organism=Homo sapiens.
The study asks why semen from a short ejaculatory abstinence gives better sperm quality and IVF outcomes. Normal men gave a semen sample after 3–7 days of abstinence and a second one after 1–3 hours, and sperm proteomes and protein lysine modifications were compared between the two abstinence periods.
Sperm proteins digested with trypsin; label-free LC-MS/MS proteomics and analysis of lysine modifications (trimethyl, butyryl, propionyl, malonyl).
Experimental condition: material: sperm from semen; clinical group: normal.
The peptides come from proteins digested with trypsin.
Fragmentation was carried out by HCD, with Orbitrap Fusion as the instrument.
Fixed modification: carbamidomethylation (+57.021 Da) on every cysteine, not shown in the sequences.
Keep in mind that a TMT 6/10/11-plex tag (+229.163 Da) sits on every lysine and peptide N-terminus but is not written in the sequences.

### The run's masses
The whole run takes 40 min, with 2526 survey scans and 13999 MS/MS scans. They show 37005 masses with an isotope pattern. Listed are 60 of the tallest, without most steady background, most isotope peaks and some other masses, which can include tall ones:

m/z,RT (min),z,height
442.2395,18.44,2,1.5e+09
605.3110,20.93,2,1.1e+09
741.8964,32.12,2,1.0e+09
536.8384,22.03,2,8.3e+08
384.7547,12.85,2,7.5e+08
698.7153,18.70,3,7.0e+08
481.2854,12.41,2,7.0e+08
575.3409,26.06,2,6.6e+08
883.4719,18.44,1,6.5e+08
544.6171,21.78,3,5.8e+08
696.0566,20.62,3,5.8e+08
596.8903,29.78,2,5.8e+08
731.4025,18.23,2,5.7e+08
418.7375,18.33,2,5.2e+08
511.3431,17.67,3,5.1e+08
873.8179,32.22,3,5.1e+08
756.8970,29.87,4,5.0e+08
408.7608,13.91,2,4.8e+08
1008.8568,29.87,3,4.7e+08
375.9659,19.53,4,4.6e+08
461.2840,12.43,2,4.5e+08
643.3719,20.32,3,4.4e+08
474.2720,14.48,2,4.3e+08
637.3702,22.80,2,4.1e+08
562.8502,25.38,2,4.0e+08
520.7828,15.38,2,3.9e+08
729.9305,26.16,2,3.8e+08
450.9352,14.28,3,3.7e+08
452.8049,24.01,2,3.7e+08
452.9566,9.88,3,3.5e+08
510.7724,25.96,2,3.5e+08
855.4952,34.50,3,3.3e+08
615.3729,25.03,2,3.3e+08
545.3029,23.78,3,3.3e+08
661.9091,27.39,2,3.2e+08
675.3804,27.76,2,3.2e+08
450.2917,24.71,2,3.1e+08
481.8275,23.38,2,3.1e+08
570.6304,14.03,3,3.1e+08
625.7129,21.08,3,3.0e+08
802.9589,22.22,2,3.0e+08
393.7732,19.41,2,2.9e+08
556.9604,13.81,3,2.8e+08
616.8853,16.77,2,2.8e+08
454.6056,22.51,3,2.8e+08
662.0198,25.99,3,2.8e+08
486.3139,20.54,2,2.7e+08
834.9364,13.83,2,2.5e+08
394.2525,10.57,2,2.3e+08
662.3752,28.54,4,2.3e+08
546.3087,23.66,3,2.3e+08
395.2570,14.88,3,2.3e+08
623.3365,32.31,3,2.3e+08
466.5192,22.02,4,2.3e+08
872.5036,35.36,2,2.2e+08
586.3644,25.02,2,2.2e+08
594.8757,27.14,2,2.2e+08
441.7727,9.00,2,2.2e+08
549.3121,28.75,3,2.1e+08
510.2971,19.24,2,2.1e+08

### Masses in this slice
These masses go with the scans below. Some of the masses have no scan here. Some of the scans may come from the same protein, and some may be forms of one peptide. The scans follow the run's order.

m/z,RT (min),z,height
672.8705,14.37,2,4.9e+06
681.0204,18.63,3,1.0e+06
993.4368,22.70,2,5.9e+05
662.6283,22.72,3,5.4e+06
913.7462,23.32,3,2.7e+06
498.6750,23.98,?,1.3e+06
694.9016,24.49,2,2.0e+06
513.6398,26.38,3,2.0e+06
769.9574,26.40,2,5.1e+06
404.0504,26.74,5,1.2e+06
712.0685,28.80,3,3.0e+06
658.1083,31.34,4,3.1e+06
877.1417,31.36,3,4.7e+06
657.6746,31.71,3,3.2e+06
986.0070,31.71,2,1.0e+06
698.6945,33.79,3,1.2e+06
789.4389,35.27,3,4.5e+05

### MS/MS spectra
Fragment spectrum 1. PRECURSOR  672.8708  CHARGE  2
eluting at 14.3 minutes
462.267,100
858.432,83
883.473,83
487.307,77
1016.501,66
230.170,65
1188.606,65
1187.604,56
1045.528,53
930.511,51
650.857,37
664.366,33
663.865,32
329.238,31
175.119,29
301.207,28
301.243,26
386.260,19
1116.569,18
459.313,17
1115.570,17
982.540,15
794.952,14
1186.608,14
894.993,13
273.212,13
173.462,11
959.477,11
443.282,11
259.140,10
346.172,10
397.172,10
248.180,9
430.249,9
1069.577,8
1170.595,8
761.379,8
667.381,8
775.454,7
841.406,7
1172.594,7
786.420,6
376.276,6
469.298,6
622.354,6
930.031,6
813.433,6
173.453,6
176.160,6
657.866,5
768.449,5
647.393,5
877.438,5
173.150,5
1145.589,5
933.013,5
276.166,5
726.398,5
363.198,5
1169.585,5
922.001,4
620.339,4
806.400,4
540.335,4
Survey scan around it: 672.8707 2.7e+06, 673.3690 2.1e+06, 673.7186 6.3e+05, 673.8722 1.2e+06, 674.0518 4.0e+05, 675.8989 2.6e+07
Possible peptides:
1) VGTPPSDVSTR: very high, 99%
From: Protein FAM170A (FAM170A, A1A519)
Assignments: 175.119 = y1, 230.170 = cleaved tag, 259.140 = y2-NH3, 276.166 = y2, 301.243 = a1, 329.238 = b1, 346.172 = y3-NH3, 363.198 = y3, 386.260 = b2, 397.172 = int. PPSD, 459.313 = a3, 462.267 = y4, 469.298 = b3-H2O, 487.307 = b3, 663.865 = precursor-H2O^2, 664.366 = precursor-H2O^2 isotope, 761.379 = y7, 768.449 = b6, 841.406 = y8-NH3, 858.432 = y8, 883.473 = b7, 959.477 = y9, 982.540 = b8, 1016.501 = y10, 1069.577 = b9

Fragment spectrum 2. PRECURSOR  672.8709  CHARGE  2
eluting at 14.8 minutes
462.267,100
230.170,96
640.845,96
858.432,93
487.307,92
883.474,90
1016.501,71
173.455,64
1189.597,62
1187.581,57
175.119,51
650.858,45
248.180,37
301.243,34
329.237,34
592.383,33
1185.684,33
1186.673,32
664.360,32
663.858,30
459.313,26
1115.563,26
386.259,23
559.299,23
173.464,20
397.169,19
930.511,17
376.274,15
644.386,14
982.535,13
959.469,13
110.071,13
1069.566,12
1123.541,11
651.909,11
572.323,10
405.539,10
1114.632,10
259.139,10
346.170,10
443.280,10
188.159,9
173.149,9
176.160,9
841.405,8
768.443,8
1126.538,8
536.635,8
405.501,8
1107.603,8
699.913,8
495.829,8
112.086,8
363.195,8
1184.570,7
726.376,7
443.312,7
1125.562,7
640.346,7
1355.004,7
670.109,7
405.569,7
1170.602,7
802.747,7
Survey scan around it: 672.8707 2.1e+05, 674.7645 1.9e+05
Same precursor as scan 1. The peaks in common include scan 1's b8, b9, y1, y3, y4, y8, y9 and y10.
Possible peptides:
1) VGTPPSDVSTR: very high, 99%
From: Protein FAM170A (FAM170A, A1A519)
Assignments: 112.086 = imm R-NH3, 175.119 = y1, 230.170 = cleaved tag, 259.139 = y2-NH3, 301.243 = a1, 329.237 = b1, 346.170 = y3-NH3, 363.195 = y3, 386.259 = b2, 397.169 = int. PPSD, 459.313 = a3, 462.267 = y4, 487.307 = b3, 663.858 = precursor-H2O^2, 664.360 = precursor-NH3^2, 768.443 = b6, 841.405 = y8-NH3, 858.432 = y8, 883.474 = b7, 959.469 = y9, 982.535 = b8, 1016.501 = y10, 1069.566 = b9, 1170.602 = b10

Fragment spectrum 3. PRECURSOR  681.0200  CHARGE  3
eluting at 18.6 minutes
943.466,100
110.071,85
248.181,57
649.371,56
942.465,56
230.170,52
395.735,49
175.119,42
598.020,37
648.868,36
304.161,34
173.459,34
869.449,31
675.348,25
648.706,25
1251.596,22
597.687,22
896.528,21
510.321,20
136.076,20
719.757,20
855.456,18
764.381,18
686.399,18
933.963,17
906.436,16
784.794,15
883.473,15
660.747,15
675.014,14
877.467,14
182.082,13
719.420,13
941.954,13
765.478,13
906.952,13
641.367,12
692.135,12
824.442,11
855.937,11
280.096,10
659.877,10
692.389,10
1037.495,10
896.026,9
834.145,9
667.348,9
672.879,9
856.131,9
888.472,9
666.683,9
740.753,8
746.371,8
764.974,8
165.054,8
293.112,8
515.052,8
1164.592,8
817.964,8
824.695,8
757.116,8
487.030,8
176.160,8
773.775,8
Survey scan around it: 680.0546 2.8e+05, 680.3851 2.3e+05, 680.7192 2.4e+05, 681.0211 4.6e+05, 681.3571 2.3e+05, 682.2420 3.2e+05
Possible peptides:
1) TCVSSLCVN(deam)KEER: very high, 99%
From: Protein FAM170A (FAM170A, A1A519)
Assignments: 175.119 = y1, 230.170 = cleaved tag, 304.161 = y2, 395.735 = y4^2, 675.014 = precursor-H2O^3, 675.348 = precursor-NH3^3, 746.371 = b5-H2O, 764.381 = b5, 869.449 = b11^2, 877.467 = b6, 888.472 = y5-NH3, 933.963 = b12^2, 1037.495 = b7, 1164.592 = y7, 1251.596 = b9

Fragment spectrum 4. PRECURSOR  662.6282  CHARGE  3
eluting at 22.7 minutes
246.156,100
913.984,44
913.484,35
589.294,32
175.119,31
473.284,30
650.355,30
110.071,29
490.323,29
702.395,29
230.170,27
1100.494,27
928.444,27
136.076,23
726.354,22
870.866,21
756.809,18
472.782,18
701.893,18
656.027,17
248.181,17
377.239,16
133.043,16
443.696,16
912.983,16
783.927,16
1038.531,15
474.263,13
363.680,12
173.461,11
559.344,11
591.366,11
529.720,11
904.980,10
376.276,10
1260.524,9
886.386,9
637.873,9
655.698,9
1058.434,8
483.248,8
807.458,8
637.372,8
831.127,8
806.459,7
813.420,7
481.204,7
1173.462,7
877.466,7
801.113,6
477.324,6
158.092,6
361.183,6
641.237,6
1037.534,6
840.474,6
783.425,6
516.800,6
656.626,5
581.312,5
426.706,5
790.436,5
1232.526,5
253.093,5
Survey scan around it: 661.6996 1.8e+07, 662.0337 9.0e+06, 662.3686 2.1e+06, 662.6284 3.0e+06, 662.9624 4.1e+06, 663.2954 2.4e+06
Possible peptides:
1) FICYDGDCHDLDAR: very high, 99%
From: Disintegrin and metalloproteinase domain-containing protein 32 (ADAM32, Q8TC27)
Assignments: 110.071 = imm H, 133.043 = imm C(cam), 136.076 = imm Y, 158.092 = y1-NH3, 175.119 = y1, 230.170 = cleaved tag, 246.156 = y2, 253.093 = int. HD, 361.183 = y3, 363.680 = y6^2, 377.239 = b1, 443.696 = y7^2, 474.263 = y4, 481.204 = int. HDLD, 490.323 = b2, 529.720 = y9^2, 589.294 = y5, 650.355 = b3, 656.626 = precursor-H2O^3, 726.354 = y6, 756.809 = b10^2, 813.420 = b4, 870.866 = b12^2, 886.386 = y7, 928.444 = b5, 1058.434 = y9, 1100.494 = b7, 1173.462 = y10, 1232.526 = a8, 1260.524 = b8

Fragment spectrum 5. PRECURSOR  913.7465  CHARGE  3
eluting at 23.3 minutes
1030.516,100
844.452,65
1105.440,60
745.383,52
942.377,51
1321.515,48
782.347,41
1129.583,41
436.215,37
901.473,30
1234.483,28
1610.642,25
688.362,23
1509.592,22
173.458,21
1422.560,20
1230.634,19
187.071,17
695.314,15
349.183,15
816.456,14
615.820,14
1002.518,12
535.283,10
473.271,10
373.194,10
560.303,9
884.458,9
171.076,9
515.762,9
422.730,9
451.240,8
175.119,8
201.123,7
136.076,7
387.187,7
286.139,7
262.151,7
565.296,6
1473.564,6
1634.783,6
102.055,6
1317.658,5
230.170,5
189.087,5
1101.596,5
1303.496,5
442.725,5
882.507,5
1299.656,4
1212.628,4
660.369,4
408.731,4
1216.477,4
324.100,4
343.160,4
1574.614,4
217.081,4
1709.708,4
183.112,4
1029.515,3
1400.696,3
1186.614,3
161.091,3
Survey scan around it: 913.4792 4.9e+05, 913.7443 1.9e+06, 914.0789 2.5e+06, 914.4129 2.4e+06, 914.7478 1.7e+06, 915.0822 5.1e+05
Possible peptides:
1) GWSQGVGEVTSTSEYCSCVSSSR: very high, 99%
From: Protein FAM170A (FAM170A, A1A519)
Assignments: 102.055 = imm E, 136.076 = imm Y, 161.091 = int. TS-CO, 171.076 = int. TS-H2O, 175.119 = y1, 183.112 = int. VT-H2O, 187.071 = int. GE, 189.087 = int. TS, 201.123 = int. VT, 217.081 = int. SE, 230.170 = cleaved tag, 262.151 = y2, 286.139 = int. VGE, 324.100 = int. YC, 343.160 = int. GVGE, 349.183 = y3, 387.187 = int. GEVT, 436.215 = y4, 473.271 = b2, 535.283 = y5, 560.303 = b3, 660.369 = a4, 688.362 = b4, 695.314 = y6, 745.383 = b5, 782.347 = y7, 816.456 = a6, 844.452 = b6, 901.473 = b7, 942.377 = y8, 1002.518 = a8, 1030.516 = b8, 1101.596 = a9, 1105.440 = y9, 1129.583 = b9, 1212.628 = b10-H2O, 1216.477 = y10-H2O, 1230.634 = b10, 1234.483 = y10, 1299.656 = b11-H2O, 1303.496 = y11-H2O, 1317.658 = b11, 1321.515 = y11, 1400.696 = b12-H2O, 1422.560 = y12, 1509.592 = y13, 1610.642 = y14, 1634.783 = b14, 1709.708 = y15

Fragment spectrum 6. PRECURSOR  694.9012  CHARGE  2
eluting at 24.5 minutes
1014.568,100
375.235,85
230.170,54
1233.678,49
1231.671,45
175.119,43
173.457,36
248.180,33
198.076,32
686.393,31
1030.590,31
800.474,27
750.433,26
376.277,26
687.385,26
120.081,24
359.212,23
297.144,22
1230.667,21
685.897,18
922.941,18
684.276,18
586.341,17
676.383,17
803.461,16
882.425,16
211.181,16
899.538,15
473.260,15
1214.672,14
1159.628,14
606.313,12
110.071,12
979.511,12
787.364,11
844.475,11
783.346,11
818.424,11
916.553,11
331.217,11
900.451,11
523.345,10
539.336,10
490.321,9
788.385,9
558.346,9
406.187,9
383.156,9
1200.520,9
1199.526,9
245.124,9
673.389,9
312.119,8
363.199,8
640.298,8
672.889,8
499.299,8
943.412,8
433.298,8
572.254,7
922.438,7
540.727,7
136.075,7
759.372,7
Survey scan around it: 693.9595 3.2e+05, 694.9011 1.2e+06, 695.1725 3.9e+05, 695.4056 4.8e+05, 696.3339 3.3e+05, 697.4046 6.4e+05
Possible peptides:
1) ENITIVDISR: very high, 99%
From: Transmembrane protein 126A (TMEM126A, Q9H061)
Assignments: 175.119 = y1, 230.170 = cleaved tag, 245.124 = y2-NH3, 331.217 = a1, 359.212 = b1, 375.235 = y3, 473.260 = b2, 558.346 = a3, 586.341 = b3, 685.897 = precursor-H2O^2, 686.393 = precursor-NH3^2, 687.385 = b4, 800.474 = b5, 803.461 = y7, 899.538 = b6, 916.553 = y8, 1014.568 = b7, 1030.590 = y9, 1214.672 = b9

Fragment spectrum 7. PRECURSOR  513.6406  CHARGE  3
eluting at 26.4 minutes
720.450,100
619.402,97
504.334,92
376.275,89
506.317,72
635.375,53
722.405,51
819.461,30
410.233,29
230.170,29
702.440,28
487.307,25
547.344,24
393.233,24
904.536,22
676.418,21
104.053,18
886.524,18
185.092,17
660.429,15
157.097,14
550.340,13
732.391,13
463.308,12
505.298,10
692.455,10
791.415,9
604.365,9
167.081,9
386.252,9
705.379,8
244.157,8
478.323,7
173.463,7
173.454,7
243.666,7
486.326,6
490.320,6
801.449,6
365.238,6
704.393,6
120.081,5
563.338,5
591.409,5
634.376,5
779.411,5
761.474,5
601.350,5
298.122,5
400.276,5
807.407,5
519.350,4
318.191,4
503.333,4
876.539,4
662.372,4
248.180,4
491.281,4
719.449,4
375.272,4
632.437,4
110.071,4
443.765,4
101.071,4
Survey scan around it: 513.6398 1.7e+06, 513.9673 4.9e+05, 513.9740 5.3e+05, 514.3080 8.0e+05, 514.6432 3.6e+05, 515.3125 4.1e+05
Possible peptides:
1) YLLTPSMQK: very high, 99%
From: Proteasome assembly chaperone 2 (PSMG2, Q969U7)
Assignments: 101.071 = imm Q, 104.053 = imm M, 157.097 = int. PS-CO, 167.081 = int. PS-H2O, 185.092 = int. PS, 230.170 = cleaved tag, 244.157 = y2-NH3^2, 318.191 = y3^2, 365.238 = a1, 376.275 = y1, 393.233 = b1, 410.233 = y5^2, 478.323 = a2, 486.326 = y2-H2O, 487.307 = y2-NH3, 504.334 = y2, 506.317 = b2, 591.409 = a3, 619.402 = b3, 635.375 = y3, 692.455 = a4, 702.440 = b4-H2O, 704.393 = y4-H2O, 705.379 = y4-NH3, 720.450 = b4, 722.405 = y4, 801.449 = y5-H2O, 819.461 = y5, 876.539 = a6, 886.524 = b6-H2O, 904.536 = b6

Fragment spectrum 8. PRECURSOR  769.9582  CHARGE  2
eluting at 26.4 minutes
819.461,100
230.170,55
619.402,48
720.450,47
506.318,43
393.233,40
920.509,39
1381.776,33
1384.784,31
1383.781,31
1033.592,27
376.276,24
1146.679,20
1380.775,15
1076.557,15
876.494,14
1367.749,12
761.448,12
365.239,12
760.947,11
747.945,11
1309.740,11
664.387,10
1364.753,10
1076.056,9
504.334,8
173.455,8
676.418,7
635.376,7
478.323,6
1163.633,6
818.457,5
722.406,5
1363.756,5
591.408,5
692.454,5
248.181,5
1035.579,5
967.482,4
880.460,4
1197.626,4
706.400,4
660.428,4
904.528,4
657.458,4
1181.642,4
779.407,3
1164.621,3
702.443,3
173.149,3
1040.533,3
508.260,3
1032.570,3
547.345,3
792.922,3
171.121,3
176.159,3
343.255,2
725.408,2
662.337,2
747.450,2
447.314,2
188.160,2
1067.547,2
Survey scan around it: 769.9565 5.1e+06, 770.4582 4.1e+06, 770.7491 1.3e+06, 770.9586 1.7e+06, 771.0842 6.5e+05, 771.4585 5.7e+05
The same neutral mass as scan 7, at another charge and at about the same time. Shared peaks include scan 7's b3, b4, b6, y1, y2, y3, y4 and y5.
Possible peptides:
1) YLLTPSMQK: very high, 99%
From: Proteasome assembly chaperone 2 (PSMG2, Q969U7)
Assignments: 230.170 = cleaved tag, 365.239 = a1, 376.276 = y1, 393.233 = b1, 478.323 = a2, 504.334 = y2, 506.318 = b2, 591.408 = a3, 619.402 = b3, 635.376 = y3, 692.454 = a4, 702.443 = b4-H2O, 720.450 = b4, 722.406 = y4, 760.947 = precursor-H2O^2, 761.448 = precursor-NH3^2, 819.461 = y5, 904.528 = b6, 920.509 = y6, 1033.592 = y7, 1035.579 = b7, 1146.679 = y8, 1163.633 = b8

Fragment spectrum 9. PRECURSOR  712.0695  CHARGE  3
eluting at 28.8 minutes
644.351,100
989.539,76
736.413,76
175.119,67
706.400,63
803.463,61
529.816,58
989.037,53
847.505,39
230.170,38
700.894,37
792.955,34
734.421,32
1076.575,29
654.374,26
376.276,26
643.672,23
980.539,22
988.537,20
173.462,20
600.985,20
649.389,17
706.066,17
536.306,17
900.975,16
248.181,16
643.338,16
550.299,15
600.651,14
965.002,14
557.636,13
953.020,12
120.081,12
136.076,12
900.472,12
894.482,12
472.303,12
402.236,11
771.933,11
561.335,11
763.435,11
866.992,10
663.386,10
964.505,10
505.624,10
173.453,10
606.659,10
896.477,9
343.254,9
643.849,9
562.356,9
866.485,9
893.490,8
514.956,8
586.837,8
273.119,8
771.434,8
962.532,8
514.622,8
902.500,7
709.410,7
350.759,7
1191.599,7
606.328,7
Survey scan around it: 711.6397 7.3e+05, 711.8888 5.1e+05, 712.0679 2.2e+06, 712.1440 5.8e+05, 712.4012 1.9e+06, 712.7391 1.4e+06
Possible peptides:
1) LKNEDNDIAIFIDR: very high, 99%
From: Disintegrin and metalloproteinase domain-containing protein 32 (ADAM32, Q8TC27)
Assignments: 120.081 = imm F, 175.119 = y1, 230.170 = cleaved tag, 273.119 = y2-NH3, 343.254 = b1, 350.759 = b2^2, 472.303 = b4^2, 529.816 = b5^2, 550.299 = y4, 586.837 = b6^2, 644.351 = b7^2, 663.386 = y5, 700.894 = b8^2, 706.066 = precursor-H2O^3, 706.400 = precursor-NH3^3, 734.421 = y6, 736.413 = b9^2, 792.955 = b10^2, 847.505 = y7, 866.485 = b11^2, 866.992 = b11^2 isotope, 896.477 = y13^2, 962.532 = y8, 980.539 = b13^2, 1076.575 = y9, 1191.599 = y10

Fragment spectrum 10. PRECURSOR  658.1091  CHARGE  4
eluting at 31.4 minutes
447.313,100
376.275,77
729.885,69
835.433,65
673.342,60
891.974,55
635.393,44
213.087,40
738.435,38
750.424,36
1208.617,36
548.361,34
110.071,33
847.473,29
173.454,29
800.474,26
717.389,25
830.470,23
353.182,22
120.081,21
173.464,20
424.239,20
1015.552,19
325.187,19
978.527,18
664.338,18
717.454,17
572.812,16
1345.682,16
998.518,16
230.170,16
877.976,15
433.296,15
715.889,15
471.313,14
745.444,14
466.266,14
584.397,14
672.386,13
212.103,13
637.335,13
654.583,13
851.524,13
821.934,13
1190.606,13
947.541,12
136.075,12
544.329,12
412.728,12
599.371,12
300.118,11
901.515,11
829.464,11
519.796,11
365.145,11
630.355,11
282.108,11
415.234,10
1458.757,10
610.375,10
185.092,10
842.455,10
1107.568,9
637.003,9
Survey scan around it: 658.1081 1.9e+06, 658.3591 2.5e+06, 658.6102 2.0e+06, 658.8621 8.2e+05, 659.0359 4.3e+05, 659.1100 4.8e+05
Possible peptides:
1) QLLTDFCTHLPNLPDSTAK: very high, 99%
From: COP9 signalosome complex subunit 4 (COPS4, Q9BT78)
Assignments: 110.071 = imm H, 120.081 = imm F, 185.092 = int. PD-CO, 212.103 = int. PN, 213.087 = int. PD, 230.170 = cleaved tag, 282.108 = int. PDS-H2O, 300.118 = int. PDS, 325.187 = int. LPN, 376.275 = y1, 415.234 = y6-H2O^2, 424.239 = y6^2, 447.313 = y2, 471.313 = b2, 548.361 = y3, 584.397 = b3, 635.393 = y4, 664.338 = b9-H2O^2, 673.342 = b9^2, 729.885 = b10^2, 750.424 = y5, 800.474 = b5, 829.464 = y6-H2O, 835.433 = b12^2, 847.473 = y6, 891.974 = b13^2, 947.541 = b6, 1107.568 = b7, 1190.606 = b8-H2O, 1208.617 = b8, 1345.682 = b9, 1458.757 = b10

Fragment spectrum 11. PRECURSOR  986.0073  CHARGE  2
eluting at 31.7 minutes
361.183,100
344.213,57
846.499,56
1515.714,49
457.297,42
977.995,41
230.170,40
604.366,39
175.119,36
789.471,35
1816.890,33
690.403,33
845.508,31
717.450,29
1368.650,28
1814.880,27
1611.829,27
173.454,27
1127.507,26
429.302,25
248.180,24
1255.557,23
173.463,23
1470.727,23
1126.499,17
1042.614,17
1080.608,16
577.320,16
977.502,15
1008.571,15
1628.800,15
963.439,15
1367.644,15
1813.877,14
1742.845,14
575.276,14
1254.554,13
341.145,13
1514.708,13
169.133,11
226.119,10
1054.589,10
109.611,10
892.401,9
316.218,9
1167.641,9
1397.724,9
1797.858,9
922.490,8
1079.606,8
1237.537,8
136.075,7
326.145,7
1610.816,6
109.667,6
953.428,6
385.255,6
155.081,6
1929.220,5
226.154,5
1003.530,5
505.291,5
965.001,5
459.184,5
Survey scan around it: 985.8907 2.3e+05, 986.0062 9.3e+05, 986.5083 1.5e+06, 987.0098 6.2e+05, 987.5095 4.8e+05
Possible peptides:
1) NIFLQYASTEVDGER: very high, 99%
From: Electrogenic aspartate/glutamate antiporter SLC25A12, mitochondrial (SLC25A12, O75746)
Assignments: 136.075 = imm Y, 175.119 = y1, 230.170 = cleaved tag, 316.218 = a1, 344.213 = b1, 361.183 = y3, 429.302 = a2, 457.297 = b2, 459.184 = y4-NH3, 575.276 = y5, 604.366 = b3, 717.450 = b4, 845.508 = b5, 892.401 = y8, 963.439 = y9, 1008.571 = b6, 1079.606 = b7, 1126.499 = y10, 1237.537 = y11-NH3, 1254.554 = y11, 1367.644 = y12, 1514.708 = y13, 1610.816 = b12

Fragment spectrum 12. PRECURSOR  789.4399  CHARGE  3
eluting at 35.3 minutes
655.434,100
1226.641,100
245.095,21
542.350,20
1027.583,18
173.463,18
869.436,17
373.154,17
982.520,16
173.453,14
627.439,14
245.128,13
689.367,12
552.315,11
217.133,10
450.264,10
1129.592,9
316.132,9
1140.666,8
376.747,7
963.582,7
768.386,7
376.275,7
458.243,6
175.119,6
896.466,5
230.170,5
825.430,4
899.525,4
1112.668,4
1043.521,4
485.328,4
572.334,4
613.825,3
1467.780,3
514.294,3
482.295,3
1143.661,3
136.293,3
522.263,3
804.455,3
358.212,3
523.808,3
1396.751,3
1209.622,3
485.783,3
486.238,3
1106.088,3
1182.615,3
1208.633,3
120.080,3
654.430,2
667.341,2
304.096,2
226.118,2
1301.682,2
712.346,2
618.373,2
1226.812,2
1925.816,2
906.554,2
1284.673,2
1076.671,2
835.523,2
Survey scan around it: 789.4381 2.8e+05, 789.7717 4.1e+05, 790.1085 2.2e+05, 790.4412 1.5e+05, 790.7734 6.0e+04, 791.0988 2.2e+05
Possible peptides:
1) IAAGLPM(ox)AGIPFLTTDLTYR: very high, 99%
From: Transmembrane protein 126A (TMEM126A, Q9H061)
Assignments: 120.080 = imm F, 175.119 = y1, 217.133 = int. PF-CO, 230.170 = cleaved tag, 245.095 = int. PM(ox), 245.128 = int. PF, 316.132 = int. PM(ox)A, 358.212 = int. IPF, 373.154 = int. PM(ox)AG, 485.328 = b3, 486.238 = int. PM(ox)AGI, 542.350 = b4, 552.315 = y4, 613.825 = y10^2, 627.439 = a5, 655.434 = b5, 667.341 = y5, 768.386 = y6, 835.523 = b7-CH4SO, 869.436 = y7, 899.525 = b7, 963.582 = b9-CH4SO, 982.520 = y8, 1027.583 = b9, 1076.671 = b10-CH4SO, 1112.668 = a10, 1129.592 = y9, 1140.666 = b10, 1208.633 = y10-H2O, 1209.622 = y10-NH3, 1226.641 = y10, 1396.751 = y12, 1467.780 = y13

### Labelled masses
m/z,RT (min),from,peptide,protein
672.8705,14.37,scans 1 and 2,VGTPPSDVSTR,FAM170A
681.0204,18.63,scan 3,TCVSSLCVN(deam)KEER,FAM170A
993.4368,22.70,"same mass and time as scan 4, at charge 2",FICYDGDCHDLDAR,ADAM32
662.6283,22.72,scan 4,FICYDGDCHDLDAR,ADAM32
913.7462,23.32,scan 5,GWSQGVGEVTSTSEYCSCVSSSR,FAM170A
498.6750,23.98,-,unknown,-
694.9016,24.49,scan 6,ENITIVDISR,TMEM126A
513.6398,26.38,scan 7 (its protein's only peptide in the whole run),YLLTPSMQK,PSMG2 (rests on one peptide)
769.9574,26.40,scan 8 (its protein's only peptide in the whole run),YLLTPSMQK,PSMG2 (rests on one peptide)
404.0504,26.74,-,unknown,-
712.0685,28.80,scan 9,LKNEDNDIAIFIDR,ADAM32
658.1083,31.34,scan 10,QLLTDFCTHLPNLPDSTAK,COPS4
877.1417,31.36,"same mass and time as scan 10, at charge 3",QLLTDFCTHLPNLPDSTAK,COPS4
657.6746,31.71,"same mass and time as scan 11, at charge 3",NIFLQYASTEVDGER,SLC25A12
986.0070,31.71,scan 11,NIFLQYASTEVDGER,SLC25A12
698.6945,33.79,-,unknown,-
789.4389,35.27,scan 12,IAAGLPM(ox)AGIPFLTTDLTYR,TMEM126A

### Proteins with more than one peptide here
- Scans 1, 2, 3 and 5: 3 peptides of Protein FAM170A (FAM170A, A1A519). These scans cover residues 43-65, 112-124 and 169-179 of its 330 residues.
- Scans 4 and 9: 2 peptides of Disintegrin and metalloproteinase domain-containing protein 32 (ADAM32, Q8TC27). These scans cover residues 146-159 and 488-501 of its 787 residues.
- Scans 6 and 12: 2 peptides of Transmembrane protein 126A (TMEM126A, Q9H061). These scans cover residues 10-19 and 65-84 of its 195 residues.